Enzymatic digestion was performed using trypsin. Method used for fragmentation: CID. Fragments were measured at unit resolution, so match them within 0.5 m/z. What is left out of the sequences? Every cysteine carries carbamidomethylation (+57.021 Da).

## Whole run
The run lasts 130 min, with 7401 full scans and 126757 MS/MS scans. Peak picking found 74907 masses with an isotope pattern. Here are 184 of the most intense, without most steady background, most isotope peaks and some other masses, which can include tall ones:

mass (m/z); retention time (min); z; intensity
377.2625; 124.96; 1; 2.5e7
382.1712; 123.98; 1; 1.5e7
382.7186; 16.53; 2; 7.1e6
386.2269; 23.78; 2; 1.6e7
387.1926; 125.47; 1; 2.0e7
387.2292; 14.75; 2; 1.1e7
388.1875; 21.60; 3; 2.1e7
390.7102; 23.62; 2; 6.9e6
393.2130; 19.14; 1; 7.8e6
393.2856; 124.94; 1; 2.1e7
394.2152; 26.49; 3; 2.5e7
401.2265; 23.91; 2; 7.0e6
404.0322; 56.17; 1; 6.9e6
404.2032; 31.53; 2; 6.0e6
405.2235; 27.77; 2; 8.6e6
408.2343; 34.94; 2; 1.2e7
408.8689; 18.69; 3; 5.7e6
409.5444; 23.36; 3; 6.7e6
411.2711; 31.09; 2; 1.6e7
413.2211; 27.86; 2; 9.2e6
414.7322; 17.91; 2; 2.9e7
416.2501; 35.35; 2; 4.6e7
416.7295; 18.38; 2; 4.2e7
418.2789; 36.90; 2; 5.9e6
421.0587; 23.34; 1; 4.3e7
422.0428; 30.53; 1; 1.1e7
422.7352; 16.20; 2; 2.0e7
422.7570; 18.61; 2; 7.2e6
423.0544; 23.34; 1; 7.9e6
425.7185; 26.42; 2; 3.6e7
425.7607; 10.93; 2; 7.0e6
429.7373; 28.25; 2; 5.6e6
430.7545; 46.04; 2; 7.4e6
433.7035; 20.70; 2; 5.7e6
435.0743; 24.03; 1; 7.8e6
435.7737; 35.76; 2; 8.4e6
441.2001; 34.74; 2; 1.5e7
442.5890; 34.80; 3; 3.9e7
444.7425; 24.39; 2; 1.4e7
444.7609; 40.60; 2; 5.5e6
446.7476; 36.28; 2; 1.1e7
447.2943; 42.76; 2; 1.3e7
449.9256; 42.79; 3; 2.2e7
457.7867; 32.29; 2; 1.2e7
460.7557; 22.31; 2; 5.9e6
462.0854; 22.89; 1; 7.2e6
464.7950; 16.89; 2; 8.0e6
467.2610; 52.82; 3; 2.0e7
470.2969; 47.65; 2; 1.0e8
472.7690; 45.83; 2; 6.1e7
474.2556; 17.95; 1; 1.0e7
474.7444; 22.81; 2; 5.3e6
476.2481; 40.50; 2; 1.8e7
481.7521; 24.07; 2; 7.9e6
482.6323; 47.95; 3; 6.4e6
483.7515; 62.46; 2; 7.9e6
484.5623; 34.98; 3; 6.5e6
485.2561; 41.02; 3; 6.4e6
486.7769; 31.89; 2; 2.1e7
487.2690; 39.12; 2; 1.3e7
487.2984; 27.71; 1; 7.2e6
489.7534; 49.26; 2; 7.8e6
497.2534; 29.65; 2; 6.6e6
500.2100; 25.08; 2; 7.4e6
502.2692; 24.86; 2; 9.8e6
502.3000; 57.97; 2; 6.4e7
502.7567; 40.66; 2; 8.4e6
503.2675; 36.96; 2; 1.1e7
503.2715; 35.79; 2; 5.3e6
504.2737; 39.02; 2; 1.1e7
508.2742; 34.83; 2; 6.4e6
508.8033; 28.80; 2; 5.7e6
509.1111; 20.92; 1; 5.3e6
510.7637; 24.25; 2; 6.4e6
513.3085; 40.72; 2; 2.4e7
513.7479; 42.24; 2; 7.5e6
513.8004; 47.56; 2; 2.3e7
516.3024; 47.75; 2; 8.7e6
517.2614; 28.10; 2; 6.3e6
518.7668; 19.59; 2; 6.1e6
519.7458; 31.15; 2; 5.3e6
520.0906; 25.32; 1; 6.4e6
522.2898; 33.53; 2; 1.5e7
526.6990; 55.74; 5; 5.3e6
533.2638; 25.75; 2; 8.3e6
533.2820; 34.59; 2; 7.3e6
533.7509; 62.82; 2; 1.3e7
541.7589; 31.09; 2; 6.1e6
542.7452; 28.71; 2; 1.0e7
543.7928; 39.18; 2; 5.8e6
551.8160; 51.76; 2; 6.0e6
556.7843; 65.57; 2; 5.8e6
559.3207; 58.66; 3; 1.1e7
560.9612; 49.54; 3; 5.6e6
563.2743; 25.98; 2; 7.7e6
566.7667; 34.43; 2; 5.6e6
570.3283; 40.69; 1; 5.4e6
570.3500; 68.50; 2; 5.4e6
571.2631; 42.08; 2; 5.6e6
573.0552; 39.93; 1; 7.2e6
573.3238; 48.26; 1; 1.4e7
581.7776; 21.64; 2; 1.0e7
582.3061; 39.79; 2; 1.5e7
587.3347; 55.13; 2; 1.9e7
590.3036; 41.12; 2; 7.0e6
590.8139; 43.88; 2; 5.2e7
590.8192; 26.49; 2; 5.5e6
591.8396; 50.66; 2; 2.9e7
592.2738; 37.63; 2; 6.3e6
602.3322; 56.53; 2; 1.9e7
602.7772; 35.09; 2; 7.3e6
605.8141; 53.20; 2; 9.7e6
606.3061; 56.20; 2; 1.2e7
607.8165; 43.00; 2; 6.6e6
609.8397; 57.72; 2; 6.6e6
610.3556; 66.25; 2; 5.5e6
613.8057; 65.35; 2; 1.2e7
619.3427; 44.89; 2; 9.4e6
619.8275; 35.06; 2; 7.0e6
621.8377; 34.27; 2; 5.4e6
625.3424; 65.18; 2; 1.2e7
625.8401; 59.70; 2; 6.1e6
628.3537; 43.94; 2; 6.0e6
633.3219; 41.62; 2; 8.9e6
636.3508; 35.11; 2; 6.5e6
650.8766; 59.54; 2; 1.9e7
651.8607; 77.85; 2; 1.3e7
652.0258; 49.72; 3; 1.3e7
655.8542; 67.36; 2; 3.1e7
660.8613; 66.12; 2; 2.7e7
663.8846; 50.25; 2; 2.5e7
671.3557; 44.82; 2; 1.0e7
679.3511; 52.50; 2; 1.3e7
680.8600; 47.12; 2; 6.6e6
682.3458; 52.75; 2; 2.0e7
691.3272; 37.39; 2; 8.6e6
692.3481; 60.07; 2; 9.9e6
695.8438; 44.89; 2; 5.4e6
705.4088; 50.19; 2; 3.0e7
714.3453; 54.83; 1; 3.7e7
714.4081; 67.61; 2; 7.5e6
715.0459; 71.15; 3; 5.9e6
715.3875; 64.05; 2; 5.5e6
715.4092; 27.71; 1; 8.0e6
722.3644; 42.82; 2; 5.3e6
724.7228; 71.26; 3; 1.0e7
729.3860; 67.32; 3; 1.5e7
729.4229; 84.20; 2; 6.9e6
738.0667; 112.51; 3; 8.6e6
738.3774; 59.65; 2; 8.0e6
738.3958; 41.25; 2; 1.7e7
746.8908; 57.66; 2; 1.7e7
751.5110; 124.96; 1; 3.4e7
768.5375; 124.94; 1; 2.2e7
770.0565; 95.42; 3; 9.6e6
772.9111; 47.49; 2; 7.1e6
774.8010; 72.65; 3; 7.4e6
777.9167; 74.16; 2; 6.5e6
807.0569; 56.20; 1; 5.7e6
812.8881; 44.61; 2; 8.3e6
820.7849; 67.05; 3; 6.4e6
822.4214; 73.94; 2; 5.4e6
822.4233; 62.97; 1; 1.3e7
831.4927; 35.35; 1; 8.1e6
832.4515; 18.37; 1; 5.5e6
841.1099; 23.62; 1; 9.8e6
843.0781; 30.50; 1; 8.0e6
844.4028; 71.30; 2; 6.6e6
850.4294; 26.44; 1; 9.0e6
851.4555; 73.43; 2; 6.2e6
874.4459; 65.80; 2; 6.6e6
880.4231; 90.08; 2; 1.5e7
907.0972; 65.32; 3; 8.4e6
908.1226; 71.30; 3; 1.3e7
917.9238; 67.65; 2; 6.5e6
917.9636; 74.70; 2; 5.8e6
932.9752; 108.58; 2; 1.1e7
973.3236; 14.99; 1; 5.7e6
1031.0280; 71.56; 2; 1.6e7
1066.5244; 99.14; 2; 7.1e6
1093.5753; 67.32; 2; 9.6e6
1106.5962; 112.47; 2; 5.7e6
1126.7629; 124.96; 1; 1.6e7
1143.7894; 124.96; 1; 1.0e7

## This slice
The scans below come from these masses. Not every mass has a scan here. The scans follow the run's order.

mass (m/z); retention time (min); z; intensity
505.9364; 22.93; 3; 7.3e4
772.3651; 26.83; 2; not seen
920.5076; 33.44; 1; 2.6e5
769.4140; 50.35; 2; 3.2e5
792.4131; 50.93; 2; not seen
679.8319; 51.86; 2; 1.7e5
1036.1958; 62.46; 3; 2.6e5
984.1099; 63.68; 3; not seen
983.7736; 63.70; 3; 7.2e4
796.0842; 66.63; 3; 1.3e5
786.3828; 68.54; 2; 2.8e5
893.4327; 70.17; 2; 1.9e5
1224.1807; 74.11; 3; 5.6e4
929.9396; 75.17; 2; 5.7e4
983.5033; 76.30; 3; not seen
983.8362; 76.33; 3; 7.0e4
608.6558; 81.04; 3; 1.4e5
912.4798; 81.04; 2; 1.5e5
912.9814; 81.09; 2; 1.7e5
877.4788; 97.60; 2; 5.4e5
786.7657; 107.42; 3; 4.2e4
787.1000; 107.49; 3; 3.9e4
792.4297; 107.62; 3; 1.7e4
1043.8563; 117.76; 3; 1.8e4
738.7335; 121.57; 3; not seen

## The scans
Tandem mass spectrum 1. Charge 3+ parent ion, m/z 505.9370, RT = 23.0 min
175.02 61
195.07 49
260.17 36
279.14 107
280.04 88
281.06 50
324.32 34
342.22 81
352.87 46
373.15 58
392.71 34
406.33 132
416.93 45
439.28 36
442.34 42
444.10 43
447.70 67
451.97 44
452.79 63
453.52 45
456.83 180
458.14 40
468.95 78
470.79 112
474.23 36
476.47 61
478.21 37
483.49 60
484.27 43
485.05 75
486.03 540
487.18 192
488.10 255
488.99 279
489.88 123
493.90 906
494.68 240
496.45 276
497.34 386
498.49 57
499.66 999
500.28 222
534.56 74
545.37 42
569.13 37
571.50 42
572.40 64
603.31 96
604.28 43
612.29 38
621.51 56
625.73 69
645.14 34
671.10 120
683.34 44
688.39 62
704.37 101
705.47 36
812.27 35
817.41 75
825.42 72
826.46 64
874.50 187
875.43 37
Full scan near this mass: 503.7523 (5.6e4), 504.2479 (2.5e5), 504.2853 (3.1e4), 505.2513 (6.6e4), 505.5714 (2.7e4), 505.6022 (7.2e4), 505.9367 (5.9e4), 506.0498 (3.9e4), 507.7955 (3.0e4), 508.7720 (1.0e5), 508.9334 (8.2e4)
Ranked matches:
* SREPAAAQTTEVVR selected as M+1 [very high, 99%]
Identified fragments:
175.02	y1+
603.31	y5+
704.37	y6+
416.93	y7++
488.10	y9++
612.29	b6+
683.34	b7+
342.22	b7++
406.33	b8++
456.83	b9++
671.10	b13++
499.66	precursor-H2O+++
604.28	y5+ isotope
705.47	y6+ isotope

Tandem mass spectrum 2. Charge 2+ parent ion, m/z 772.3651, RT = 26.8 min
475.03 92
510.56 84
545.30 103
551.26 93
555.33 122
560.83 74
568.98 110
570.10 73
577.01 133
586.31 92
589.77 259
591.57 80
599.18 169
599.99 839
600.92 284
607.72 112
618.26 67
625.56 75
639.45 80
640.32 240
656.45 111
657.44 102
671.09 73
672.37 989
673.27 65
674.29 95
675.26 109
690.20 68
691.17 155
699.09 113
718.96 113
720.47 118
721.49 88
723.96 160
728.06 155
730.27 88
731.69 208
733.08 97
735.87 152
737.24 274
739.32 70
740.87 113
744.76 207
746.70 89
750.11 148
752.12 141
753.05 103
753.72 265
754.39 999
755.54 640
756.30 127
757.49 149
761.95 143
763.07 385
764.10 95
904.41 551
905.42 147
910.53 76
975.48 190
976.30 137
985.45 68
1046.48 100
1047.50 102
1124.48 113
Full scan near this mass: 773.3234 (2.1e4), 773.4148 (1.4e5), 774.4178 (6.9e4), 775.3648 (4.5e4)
Ranked matches:
* AEPEAAAPAEETTTR [very high, 99%]
Identified fragments:
904.41	y8+
975.48	y9+
1046.48	y10+
672.37	y13++
640.32	b7+
737.24	b8+
551.26	b6-H2O+
763.07	precursor-H2O++
905.42	y8+ isotope
976.30	y9+ isotope

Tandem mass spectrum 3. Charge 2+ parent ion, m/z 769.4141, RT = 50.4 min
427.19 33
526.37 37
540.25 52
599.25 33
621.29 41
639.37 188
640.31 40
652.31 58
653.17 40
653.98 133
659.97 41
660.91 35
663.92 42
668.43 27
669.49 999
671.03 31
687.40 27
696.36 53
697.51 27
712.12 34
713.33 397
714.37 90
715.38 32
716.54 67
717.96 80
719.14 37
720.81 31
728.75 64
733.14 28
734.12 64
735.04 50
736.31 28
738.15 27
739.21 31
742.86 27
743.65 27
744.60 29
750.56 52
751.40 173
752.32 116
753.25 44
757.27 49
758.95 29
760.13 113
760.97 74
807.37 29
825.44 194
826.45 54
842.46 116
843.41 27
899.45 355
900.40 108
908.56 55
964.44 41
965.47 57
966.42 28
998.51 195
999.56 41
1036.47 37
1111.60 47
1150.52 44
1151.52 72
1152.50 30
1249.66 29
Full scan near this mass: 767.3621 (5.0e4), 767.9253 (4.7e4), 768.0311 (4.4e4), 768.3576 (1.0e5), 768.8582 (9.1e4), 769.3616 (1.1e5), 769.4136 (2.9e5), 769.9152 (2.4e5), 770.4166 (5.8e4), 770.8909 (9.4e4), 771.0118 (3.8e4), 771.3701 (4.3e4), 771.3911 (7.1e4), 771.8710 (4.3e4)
Ranked matches:
* ISPEIVGEPVEVNR [very high, 99%]
Identified fragments:
713.33	y6+
842.46	y7+
899.45	y8+
998.51	y9+
1111.60	y10+
669.49	y12++
427.19	b4+
540.25	b5+
639.37	b6+
825.44	b8+
1150.52	b11+
1249.66	b12+
807.37	b8-H2O+
668.43	a7+
760.13	precursor-H2O++
640.31	b6+ isotope
714.37	y6+ isotope
826.45	b8+ isotope
843.41	y7+ isotope
900.40	y8+ isotope
999.56	y9+ isotope

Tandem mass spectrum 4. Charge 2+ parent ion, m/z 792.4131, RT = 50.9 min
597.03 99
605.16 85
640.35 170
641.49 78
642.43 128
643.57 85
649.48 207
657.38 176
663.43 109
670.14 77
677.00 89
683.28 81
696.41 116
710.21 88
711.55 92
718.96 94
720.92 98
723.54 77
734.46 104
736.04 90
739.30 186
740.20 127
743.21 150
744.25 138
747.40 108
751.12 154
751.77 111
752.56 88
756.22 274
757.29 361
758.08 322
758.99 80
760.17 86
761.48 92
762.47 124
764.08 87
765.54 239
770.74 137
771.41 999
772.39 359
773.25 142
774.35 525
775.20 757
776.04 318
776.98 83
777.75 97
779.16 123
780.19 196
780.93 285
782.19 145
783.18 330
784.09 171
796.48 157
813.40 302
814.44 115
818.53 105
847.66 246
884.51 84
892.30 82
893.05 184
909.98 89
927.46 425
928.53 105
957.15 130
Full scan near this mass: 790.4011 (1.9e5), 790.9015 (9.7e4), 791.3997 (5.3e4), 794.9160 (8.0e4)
Ranked matches:
* GCLLNVGVPSSPAANK [high, 90%]
Identified fragments:
771.41	y8+
927.46	y10+
657.38	b6+
813.40	b8+
640.35	b6-NH3+
696.41	b7-H2O+
783.18	precursor-H2O++
641.49	b6-NH3+ isotope
772.39	y8+ isotope
814.44	b8+ isotope
928.53	y10+ isotope

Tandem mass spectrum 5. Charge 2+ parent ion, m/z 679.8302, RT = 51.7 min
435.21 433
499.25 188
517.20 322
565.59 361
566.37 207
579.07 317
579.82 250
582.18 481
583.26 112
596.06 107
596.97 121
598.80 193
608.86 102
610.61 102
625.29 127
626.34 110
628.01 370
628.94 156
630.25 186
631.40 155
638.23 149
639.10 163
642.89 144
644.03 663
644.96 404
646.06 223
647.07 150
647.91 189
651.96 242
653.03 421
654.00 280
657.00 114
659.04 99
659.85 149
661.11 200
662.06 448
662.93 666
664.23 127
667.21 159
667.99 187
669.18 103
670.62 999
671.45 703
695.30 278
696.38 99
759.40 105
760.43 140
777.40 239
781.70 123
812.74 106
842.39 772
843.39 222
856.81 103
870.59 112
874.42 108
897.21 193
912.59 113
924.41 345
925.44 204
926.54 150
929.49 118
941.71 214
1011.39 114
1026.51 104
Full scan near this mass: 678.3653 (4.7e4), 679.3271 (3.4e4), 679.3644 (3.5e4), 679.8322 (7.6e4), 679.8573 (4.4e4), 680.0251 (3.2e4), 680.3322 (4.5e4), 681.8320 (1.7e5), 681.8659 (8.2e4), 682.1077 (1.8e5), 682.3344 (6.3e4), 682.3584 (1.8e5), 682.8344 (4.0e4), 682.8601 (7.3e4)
Ranked matches:
* SDSQVFLFSNSK [very high, 99%]
Identified fragments:
435.21	y4+
582.18	y5+
695.30	y6+
842.39	y7+
579.07	y10++
517.20	b5+
664.23	b6+
777.40	b7+
924.41	b8+
1011.39	b9+
499.25	b5-H2O+
670.62	precursor-H2O++
583.26	y5+ isotope
696.38	y6+ isotope
843.39	y7+ isotope
925.44	b8+ isotope

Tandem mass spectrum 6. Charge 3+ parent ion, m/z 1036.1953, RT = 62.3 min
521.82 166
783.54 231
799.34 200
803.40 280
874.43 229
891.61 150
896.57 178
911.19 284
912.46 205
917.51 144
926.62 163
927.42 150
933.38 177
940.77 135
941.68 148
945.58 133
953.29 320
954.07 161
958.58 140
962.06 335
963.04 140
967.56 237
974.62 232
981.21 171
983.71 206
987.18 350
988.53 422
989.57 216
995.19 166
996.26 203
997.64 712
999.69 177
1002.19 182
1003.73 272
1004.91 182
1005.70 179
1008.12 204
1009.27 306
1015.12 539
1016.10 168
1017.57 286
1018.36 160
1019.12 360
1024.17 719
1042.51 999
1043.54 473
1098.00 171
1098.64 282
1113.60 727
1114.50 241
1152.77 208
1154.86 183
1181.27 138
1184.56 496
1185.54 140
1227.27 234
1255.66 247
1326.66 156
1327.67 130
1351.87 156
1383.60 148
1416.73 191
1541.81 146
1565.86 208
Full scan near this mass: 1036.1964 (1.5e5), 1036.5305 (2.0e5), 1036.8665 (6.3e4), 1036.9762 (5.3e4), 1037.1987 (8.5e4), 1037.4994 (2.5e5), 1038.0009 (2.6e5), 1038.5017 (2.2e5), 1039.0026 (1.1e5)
Ranked matches:
* RSVDDLILSVGSGGGGAPAAAAAAPAAGGAAAAEEK [high, 90%]
Identified fragments:
803.40	y9+
874.43	y10+
945.58	y11+
1042.51	y12+
521.82	y12++
1113.60	y13+
1184.56	y14+
1255.66	y15+
1326.66	y16+
1565.86	y19+
783.54	y19++
1098.00	y28++
1154.86	y29++
799.34	b7+
912.46	b8+
999.69	b9+
1098.64	b10+
1541.81	b17+
926.62	b21++
962.06	b22++
997.64	b23++
1152.77	b27++
1181.27	b28++
1351.87	b33++
917.51	b21-H2O++
988.53	b23-H2O++
1024.17	b24-H2O++
1043.54	y12+ isotope
1114.50	y13+ isotope
1185.54	y14+ isotope
1327.67	y16+ isotope

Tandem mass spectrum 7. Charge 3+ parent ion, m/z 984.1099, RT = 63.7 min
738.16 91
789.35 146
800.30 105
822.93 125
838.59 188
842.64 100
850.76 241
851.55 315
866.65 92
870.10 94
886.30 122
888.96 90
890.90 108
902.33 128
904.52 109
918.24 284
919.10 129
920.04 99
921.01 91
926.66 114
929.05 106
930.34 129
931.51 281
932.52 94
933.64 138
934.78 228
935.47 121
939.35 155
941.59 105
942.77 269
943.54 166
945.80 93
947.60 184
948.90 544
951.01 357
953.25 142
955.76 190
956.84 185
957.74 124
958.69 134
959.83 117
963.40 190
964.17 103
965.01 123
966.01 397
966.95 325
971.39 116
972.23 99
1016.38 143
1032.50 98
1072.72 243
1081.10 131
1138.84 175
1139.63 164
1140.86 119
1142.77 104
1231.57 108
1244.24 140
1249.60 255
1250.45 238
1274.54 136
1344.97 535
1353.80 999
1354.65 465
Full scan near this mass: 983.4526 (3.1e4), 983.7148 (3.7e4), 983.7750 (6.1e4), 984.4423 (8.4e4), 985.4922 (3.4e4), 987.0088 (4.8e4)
Ranked matches:
* TFFIHCNESLPEAEGEVAEDDDSLPK selected as M+1 [high, 90%]
Identified fragments:
789.35	y7+
918.24	y8+
1274.54	y12+
951.01	y18++
1249.60	b10+
838.59	b14++
931.51	b16++
1016.38	b18++
1081.10	b19++
1138.84	b20++
1353.80	b24++
1231.57	b10-H2O+
919.10	y8+ isotope
1250.45	b10+ isotope

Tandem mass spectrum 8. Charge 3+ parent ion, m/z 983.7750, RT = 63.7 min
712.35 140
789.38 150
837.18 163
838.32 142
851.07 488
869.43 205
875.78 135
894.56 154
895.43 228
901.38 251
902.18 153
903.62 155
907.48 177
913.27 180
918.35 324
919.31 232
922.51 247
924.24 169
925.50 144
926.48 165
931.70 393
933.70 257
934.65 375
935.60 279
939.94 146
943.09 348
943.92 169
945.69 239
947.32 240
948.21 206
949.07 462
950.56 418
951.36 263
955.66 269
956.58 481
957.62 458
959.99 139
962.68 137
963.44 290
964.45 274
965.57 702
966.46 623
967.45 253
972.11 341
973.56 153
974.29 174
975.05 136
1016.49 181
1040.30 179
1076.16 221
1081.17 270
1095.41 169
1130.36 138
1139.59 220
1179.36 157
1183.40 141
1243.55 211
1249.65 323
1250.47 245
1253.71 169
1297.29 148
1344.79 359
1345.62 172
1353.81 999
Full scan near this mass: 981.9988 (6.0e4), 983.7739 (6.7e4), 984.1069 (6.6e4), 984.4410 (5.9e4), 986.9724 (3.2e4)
Ranked matches:
* TFFIHCNESLPEAEGEVAEDDDSLPK [high, 90%]
Identified fragments:
789.38	y7+
918.35	y8+
851.07	y16++
907.48	y17++
1249.65	b10+
931.70	b16++
1016.49	b18++
1081.17	b19++
1253.71	b22++
1297.29	b23++
1353.81	b24++
972.11	b17-H2O++
1344.79	b24-H2O++
901.38	y8-NH3+ or y24+++
919.31	y8+ isotope
1250.47	b10+ isotope

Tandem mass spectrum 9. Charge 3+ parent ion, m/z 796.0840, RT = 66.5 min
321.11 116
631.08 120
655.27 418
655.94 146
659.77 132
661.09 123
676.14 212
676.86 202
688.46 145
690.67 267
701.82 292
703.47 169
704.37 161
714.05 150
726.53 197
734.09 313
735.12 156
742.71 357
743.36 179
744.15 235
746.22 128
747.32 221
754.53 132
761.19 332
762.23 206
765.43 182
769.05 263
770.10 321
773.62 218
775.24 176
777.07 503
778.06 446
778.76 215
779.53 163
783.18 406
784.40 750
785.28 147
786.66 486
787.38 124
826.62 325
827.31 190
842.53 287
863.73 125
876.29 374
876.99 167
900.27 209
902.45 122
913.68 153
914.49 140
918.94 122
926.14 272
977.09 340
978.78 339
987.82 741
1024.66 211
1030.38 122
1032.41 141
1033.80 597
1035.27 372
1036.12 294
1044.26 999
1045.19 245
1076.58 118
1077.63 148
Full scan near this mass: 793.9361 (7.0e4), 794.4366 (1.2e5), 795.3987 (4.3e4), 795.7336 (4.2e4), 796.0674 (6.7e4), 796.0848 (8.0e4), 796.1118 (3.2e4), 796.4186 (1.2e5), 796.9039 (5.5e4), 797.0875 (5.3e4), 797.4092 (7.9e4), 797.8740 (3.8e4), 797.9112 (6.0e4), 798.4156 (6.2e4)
Ranked matches:
* DAIIFTHPPAGSFNNTGLVISSK [very high, 99%]
Identified fragments:
321.11	y3+
703.47	y7+
1032.41	y10+
863.73	y17++
987.82	y19++
1044.26	y20++
842.53	b16++
977.09	b19++
1033.80	b20++
1024.66	b20-H2O++

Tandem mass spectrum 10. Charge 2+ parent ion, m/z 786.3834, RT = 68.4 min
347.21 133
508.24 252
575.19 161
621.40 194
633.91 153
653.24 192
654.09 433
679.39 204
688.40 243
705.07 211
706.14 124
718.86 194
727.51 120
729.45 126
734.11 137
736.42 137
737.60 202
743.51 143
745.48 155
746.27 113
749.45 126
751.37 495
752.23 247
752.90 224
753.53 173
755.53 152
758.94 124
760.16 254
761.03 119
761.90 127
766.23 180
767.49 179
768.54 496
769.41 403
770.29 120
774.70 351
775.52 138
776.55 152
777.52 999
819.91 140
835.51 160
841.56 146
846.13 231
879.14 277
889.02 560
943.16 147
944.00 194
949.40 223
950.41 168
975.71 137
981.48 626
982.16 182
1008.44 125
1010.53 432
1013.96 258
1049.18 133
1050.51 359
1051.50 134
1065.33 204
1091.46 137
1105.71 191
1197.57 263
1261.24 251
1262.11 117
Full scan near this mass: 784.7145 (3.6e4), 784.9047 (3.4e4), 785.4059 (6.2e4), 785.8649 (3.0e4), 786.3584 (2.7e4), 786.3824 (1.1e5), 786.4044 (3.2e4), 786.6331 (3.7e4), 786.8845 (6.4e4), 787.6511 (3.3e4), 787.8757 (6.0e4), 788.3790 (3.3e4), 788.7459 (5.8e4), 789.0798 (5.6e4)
Ranked matches:
* SGTEFTNFLEVAEK [very high, 99%]
Identified fragments:
347.21	y3+
575.19	y5+
688.40	y6+
835.51	y7+
949.40	y8+
1050.51	y9+
1197.57	y10+
777.52	precursor-H2O++
950.41	y8+ isotope
1051.50	y9+ isotope

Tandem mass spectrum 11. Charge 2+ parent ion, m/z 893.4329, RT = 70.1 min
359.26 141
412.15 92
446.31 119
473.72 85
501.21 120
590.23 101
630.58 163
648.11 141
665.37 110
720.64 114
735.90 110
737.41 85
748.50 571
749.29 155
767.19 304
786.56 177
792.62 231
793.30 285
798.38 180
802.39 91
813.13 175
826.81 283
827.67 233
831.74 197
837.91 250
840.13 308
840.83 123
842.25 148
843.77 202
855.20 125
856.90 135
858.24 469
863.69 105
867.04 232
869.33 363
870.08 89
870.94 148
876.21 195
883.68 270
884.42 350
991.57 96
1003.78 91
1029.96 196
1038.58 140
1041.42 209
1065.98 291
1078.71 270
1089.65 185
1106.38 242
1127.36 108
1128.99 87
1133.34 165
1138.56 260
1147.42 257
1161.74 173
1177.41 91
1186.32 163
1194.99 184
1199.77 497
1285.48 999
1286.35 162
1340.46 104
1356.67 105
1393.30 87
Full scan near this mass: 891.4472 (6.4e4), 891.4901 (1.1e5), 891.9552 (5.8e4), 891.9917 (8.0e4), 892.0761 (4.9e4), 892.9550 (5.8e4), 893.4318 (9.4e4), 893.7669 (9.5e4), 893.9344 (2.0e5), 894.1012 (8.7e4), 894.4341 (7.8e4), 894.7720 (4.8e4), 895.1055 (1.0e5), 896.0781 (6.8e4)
Ranked matches:
* SGLATAFFNEGNMSLAR [high, 90%]
Identified fragments:
359.26	y3+
446.31	y4+
748.50	y7+
991.57	y9+
1138.56	y10+
1285.48	y11+
1356.67	y12+
501.21	b6+
1038.58	b10+
1340.46	b13+
412.15	b5-H2O+
884.42	precursor-H2O++
1286.35	y11+ isotope

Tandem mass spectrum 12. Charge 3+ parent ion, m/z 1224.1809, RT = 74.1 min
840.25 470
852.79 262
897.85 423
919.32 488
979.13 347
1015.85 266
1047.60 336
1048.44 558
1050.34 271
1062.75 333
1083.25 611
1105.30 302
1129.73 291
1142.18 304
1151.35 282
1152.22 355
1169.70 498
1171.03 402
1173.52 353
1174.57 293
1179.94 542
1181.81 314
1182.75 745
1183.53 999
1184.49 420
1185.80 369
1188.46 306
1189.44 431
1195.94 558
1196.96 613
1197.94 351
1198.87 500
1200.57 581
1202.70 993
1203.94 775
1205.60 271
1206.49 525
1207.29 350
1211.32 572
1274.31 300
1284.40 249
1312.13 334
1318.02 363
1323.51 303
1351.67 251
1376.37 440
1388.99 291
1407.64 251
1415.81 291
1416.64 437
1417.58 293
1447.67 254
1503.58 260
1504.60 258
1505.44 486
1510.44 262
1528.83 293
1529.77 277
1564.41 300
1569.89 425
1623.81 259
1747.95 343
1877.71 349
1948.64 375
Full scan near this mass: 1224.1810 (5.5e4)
Ranked matches:
* DAGDRVPEPWAGADGEVAEDEYEYEEEELDER selected as M+1 [high, 90%]
Identified fragments:
919.32	y7+
1048.44	y8+
1211.32	y9+
1503.58	y11+
1274.31	y22++
1415.81	y24++
1528.83	y26++
1185.80	y31+++
840.25	b8+
1623.81	b16+
897.85	b18++
1376.37	b25++
1505.44	b27++
1569.89	b28++
852.79	b17-H2O++
1504.60	y11+ isotope

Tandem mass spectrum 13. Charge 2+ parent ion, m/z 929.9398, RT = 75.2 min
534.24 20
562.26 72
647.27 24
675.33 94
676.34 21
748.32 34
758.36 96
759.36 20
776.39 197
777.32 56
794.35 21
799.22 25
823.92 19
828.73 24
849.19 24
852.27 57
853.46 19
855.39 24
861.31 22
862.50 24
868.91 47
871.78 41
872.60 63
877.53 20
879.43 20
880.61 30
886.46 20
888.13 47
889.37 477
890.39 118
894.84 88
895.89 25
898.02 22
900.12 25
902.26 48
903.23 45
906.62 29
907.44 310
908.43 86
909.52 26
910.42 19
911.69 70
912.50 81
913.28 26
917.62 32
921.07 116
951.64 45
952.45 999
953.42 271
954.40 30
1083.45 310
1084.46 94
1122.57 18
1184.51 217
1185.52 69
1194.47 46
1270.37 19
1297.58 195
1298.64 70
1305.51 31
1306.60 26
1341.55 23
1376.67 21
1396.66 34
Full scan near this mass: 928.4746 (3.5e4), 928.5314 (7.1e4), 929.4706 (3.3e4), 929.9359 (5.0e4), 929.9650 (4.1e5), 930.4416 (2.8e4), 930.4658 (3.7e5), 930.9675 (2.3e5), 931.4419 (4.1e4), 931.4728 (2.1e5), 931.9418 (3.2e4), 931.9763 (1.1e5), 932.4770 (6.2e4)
Ranked matches:
* AMLTTFNEVDMTNLMK [moderate, 75%]
Identified fragments:
852.27	y7+
1194.47	y10+
1341.55	y11+
894.84	y15++
1122.57	b10+
647.27	b6-H2O+
921.07	precursor-H2O++
853.46	y7+ isotope

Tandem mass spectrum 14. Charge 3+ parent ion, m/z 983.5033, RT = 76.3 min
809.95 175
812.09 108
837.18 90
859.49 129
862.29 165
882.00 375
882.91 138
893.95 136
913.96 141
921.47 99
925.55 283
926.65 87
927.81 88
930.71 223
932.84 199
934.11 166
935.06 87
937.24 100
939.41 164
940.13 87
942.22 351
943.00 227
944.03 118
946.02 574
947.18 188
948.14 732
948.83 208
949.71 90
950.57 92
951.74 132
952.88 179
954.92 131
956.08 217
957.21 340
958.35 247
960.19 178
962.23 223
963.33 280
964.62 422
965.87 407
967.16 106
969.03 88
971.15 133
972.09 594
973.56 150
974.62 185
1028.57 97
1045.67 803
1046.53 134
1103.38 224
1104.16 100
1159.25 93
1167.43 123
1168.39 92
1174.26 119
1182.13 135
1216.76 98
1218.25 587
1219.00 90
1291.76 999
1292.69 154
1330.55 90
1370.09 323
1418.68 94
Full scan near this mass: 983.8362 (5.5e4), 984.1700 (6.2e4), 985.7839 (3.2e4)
Ranked matches:
* IPGVFTEDFPARPPVVFDYTSQNVPR [very high, 99%]
Identified fragments:
964.62	y8+
809.95	y14++
972.09	y17++
1045.67	y18++
1218.25	y21++
1291.76	y22++
1370.09	y24++
946.02	y25+++
859.49	b8+
862.29	b16++
1103.38	y19++ or b10+

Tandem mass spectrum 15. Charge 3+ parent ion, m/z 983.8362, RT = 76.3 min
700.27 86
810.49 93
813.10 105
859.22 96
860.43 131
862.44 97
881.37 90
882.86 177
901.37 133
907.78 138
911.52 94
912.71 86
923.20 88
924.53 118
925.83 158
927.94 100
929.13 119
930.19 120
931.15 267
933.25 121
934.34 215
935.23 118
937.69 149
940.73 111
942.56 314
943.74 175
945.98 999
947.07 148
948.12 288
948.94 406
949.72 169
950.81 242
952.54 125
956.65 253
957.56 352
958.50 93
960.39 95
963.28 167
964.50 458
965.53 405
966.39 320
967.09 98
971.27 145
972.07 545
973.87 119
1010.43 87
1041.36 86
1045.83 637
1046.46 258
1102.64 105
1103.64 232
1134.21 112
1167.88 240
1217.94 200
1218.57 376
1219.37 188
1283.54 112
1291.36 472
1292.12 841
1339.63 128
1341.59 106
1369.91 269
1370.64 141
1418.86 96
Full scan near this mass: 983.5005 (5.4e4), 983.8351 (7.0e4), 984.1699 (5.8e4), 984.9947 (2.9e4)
Ranked matches:
* IPGVFTEDFPARPPVVFDYTSQNVPR selected as M+1 [high, 95%]
Identified fragments:
700.27	y6+
964.50	y8+
972.07	y17++
1045.83	y18++
1167.88	y20++
1218.57	y21++
1292.12	y22++
1369.91	y24++
945.98	y25+++
1103.64	b10+

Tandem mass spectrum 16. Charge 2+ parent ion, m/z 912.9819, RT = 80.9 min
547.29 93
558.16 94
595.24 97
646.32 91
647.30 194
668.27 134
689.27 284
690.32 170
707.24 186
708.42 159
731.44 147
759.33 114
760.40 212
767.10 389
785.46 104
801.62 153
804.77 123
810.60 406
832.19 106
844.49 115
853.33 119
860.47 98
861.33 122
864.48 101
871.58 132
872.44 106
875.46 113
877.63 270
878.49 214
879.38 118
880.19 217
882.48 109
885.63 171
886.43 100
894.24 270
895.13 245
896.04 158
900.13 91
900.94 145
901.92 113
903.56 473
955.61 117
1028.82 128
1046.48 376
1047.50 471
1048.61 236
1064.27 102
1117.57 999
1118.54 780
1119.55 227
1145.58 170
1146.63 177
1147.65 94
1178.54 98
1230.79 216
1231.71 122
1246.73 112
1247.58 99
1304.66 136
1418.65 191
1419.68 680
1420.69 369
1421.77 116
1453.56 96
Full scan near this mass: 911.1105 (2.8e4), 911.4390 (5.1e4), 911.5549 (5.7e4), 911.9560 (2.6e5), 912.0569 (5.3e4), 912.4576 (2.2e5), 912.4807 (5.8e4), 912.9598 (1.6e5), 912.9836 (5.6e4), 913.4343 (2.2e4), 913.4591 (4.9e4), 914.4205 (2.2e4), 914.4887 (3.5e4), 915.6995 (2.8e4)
Ranked matches:
* ELTSYIPFLLNQETR selected as M+1 [moderate, 70%]
Identified fragments:
647.30	y5+
760.40	y6+
1117.57	y9+
1230.79	y10+
707.24	b6+
1419.68	b12+
689.27	b6-H2O+
1046.48	b9-H2O+
903.56	precursor-H2O++
1118.54	y9+ isotope
1231.71	y10+ isotope
1420.69	b12+ isotope

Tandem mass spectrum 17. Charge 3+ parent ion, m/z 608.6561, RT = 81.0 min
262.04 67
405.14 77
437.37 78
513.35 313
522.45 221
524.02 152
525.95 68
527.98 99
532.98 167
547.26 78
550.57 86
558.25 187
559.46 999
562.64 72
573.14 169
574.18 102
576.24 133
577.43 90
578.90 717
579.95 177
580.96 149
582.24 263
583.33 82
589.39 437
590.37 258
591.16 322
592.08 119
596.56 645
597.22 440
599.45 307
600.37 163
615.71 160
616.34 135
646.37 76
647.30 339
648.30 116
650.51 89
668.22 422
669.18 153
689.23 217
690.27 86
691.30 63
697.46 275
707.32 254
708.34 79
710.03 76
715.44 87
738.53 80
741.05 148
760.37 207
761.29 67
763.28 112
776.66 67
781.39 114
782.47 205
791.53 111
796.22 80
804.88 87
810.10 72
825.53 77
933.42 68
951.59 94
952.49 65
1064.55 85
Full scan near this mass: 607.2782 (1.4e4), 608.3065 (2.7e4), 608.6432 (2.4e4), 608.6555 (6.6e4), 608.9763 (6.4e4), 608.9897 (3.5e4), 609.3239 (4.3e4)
Ranked matches:
* ELTSYIPFLLNQETR [very high, 99%]
Identified fragments:
405.14	y3+
647.30	y5+
760.37	y6+
437.37	y7++
559.46	y9++
615.71	y10++
697.46	y11++
741.05	y12++
791.53	y13++
707.32	b6+
951.59	b8+
1064.55	b9+
532.98	b9++
589.39	b10++
646.37	b11++
825.53	b14++
576.24	b5-H2O+
933.42	b8-H2O+
648.30	y5+ isotope
708.34	b6+ isotope
761.29	y6+ isotope
952.49	b8+ isotope

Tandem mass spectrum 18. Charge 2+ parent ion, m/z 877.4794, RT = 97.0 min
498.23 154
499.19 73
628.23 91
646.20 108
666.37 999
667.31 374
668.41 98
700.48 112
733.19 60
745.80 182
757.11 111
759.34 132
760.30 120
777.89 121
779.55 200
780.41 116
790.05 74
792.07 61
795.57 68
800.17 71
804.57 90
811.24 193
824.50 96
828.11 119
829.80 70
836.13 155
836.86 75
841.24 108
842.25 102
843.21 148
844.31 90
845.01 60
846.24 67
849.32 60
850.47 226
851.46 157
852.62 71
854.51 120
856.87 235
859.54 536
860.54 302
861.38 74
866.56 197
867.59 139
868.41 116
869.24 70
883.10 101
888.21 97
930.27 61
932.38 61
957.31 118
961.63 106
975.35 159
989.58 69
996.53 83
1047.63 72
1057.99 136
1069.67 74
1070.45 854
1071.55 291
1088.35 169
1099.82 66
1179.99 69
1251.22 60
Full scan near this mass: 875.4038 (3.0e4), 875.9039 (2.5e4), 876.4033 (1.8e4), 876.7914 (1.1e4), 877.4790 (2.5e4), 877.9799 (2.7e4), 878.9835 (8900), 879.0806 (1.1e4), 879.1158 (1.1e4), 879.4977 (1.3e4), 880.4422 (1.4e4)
Ranked matches:
* [Acetyl]-AAAASTMLESLPAPLLR [high, 90%]
Identified fragments:
498.23	y4+
666.37	y6+
779.55	y7+
866.56	y8+
646.20	b7+
759.34	b8+
888.21	b9+
975.35	b10+
1088.35	b11+
628.23	b7-H2O+
957.31	b10-H2O+
1070.45	b11-H2O+
667.31	y6+ isotope
780.41	y7+ isotope
867.59	y8+ isotope
1071.55	b11-H2O+ isotope

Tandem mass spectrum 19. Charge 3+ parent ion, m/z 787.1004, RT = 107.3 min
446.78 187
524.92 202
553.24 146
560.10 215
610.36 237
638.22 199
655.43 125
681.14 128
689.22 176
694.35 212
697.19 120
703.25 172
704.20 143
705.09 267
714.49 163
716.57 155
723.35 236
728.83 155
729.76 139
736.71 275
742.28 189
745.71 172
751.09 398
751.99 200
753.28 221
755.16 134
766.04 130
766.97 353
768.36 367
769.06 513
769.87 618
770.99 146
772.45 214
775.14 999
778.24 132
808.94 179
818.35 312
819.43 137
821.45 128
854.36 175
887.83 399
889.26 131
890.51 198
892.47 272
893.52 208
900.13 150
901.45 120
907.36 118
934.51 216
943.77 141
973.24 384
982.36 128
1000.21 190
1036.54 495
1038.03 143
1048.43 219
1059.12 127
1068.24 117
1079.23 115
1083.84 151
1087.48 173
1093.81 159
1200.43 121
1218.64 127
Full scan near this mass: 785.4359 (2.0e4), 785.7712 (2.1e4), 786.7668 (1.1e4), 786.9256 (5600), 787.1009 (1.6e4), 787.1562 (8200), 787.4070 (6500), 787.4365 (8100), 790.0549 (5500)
Ranked matches:
* PATPTIIGALLGLGTQMYSNALR selected as M+1 [very high, 99%]
Identified fragments:
560.10	y5+
723.35	y6+
854.36	y7+
982.36	y8+
769.06	y14++
889.26	y17++
694.35	b7+
751.09	b8+
1048.43	b11+
524.92	b11++
1218.64	b13+
638.22	b14++
818.35	b17++
900.13	b18++
553.24	b12++ or a6+
751.99	b8+ isotope

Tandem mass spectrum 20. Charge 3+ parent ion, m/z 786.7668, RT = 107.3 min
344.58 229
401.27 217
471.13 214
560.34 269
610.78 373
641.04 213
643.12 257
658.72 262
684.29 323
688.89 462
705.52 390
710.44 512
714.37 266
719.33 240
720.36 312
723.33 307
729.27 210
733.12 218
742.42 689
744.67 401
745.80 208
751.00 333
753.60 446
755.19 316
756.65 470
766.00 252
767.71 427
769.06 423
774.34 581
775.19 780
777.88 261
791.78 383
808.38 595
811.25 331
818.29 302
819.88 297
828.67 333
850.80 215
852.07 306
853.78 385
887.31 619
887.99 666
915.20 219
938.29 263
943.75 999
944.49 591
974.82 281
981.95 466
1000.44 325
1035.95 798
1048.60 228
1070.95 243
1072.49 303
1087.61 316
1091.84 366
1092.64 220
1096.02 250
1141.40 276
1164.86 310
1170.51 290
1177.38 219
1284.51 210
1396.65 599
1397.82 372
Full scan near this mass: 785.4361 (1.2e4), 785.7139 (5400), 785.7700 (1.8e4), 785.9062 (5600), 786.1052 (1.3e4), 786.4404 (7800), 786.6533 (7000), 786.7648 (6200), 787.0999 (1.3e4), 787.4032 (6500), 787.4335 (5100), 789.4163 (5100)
Ranked matches:
* PATPTIIGALLGLGTQMYSNALR [high, 90%]
Identified fragments:
560.34	y5+
723.33	y6+
769.06	y14++
1096.02	y21++
1048.60	b11+
688.89	b15++
818.29	b17++
943.75	b19++
1000.44	b20++
1035.95	b21++

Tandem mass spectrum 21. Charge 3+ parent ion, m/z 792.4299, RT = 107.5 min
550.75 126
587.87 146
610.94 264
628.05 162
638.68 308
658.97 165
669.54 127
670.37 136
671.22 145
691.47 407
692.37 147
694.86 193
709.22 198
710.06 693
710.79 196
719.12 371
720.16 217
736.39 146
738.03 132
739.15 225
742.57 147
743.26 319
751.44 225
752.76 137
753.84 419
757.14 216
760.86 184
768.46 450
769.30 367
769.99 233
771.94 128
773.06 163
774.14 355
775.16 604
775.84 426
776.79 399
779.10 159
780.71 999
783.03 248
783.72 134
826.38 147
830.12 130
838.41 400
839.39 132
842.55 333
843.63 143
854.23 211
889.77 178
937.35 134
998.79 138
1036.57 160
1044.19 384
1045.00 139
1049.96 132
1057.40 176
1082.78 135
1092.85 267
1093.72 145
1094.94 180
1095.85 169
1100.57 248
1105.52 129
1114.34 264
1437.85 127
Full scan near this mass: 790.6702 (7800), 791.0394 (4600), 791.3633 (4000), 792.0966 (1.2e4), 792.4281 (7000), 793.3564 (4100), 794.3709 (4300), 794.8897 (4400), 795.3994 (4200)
Ranked matches:
* PATPTIIGALLGLGTQM[Oxidation]YSNALR selected as M+1 [low, 55%]
Identified fragments:
751.44	b8+
1105.52	b12+
638.68	b14++
826.38	b17++
1044.19	b21++
1100.57	b22++

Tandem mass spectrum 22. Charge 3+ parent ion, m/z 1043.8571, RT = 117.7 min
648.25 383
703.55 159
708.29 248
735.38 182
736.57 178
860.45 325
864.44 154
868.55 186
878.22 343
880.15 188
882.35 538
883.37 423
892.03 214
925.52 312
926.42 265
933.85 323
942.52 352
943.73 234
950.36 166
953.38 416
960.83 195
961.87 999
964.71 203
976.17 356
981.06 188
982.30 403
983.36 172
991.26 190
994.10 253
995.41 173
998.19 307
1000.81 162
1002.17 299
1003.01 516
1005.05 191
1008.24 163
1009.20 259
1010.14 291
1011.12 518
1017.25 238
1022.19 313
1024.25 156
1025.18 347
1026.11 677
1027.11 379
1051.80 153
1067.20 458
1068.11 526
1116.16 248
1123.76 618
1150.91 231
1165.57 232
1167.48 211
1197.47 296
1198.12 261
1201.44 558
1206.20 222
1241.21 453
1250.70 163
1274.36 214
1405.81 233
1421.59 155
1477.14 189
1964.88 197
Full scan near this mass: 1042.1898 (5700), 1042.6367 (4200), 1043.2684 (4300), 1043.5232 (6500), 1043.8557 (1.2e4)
Ranked matches:
* YLSLSPQDATEEATTELLGILFSCAEIR selected as M+2 [high, 90%]
Identified fragments:
648.25	y5+
735.38	y6+
882.35	y7+
995.41	y8+
1165.57	y10+
961.87	y17++
1405.81	b13+
703.55	b13++
925.52	b17++
982.30	b18++
1067.20	b20++
1123.76	b21++
1197.47	b22++
1477.14	b27++
864.44	y7-H2O+

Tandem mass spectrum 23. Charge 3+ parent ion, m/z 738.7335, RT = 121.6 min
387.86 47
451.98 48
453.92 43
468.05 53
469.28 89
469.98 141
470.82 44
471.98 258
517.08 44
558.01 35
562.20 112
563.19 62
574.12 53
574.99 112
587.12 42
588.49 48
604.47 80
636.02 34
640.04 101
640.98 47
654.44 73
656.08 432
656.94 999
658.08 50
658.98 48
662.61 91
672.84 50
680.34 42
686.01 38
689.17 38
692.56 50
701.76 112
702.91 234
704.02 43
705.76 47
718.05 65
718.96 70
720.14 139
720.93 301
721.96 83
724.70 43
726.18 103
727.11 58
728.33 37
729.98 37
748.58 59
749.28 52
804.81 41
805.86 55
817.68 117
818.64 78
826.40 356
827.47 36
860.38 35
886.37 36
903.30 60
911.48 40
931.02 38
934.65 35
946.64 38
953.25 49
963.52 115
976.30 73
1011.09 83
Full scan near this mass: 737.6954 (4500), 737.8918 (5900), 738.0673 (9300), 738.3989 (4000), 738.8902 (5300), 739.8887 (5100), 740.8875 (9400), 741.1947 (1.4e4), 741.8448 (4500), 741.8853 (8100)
Ranked matches: unknown

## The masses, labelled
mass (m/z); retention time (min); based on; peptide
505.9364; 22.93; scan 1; SREPAAAQTTEVVR selected as M+1
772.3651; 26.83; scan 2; AEPEAAAPAEETTTR
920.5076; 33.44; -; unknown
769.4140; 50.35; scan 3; ISPEIVGEPVEVNR
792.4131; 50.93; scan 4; GCLLNVGVPSSPAANK
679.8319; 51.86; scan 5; SDSQVFLFSNSK
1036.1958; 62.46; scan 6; RSVDDLILSVGSGGGGAPAAAAAAPAAGGAAAAEEK
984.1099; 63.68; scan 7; TFFIHCNESLPEAEGEVAEDDDSLPK selected as M+1
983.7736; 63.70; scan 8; TFFIHCNESLPEAEGEVAEDDDSLPK
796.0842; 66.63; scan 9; DAIIFTHPPAGSFNNTGLVISSK
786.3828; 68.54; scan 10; SGTEFTNFLEVAEK
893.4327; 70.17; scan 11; SGLATAFFNEGNMSLAR
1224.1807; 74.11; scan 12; DAGDRVPEPWAGADGEVAEDEYEYEEEELDER selected as M+1
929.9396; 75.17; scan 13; AMLTTFNEVDMTNLMK (uncertain)
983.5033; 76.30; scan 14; IPGVFTEDFPARPPVVFDYTSQNVPR
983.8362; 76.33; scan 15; IPGVFTEDFPARPPVVFDYTSQNVPR selected as M+1
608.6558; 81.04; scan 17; ELTSYIPFLLNQETR
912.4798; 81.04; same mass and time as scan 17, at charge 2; ELTSYIPFLLNQETR
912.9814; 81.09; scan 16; ELTSYIPFLLNQETR selected as M+1 (uncertain)
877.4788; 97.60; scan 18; [Acetyl]-AAAASTMLESLPAPLLR
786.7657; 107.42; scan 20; PATPTIIGALLGLGTQMYSNALR
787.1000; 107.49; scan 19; PATPTIIGALLGLGTQMYSNALR selected as M+1
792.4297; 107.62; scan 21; PATPTIIGALLGLGTQM[Oxidation]YSNALR selected as M+1 (uncertain)
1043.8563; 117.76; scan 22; YLSLSPQDATEEATTELLGILFSCAEIR selected as M+2
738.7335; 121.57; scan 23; unknown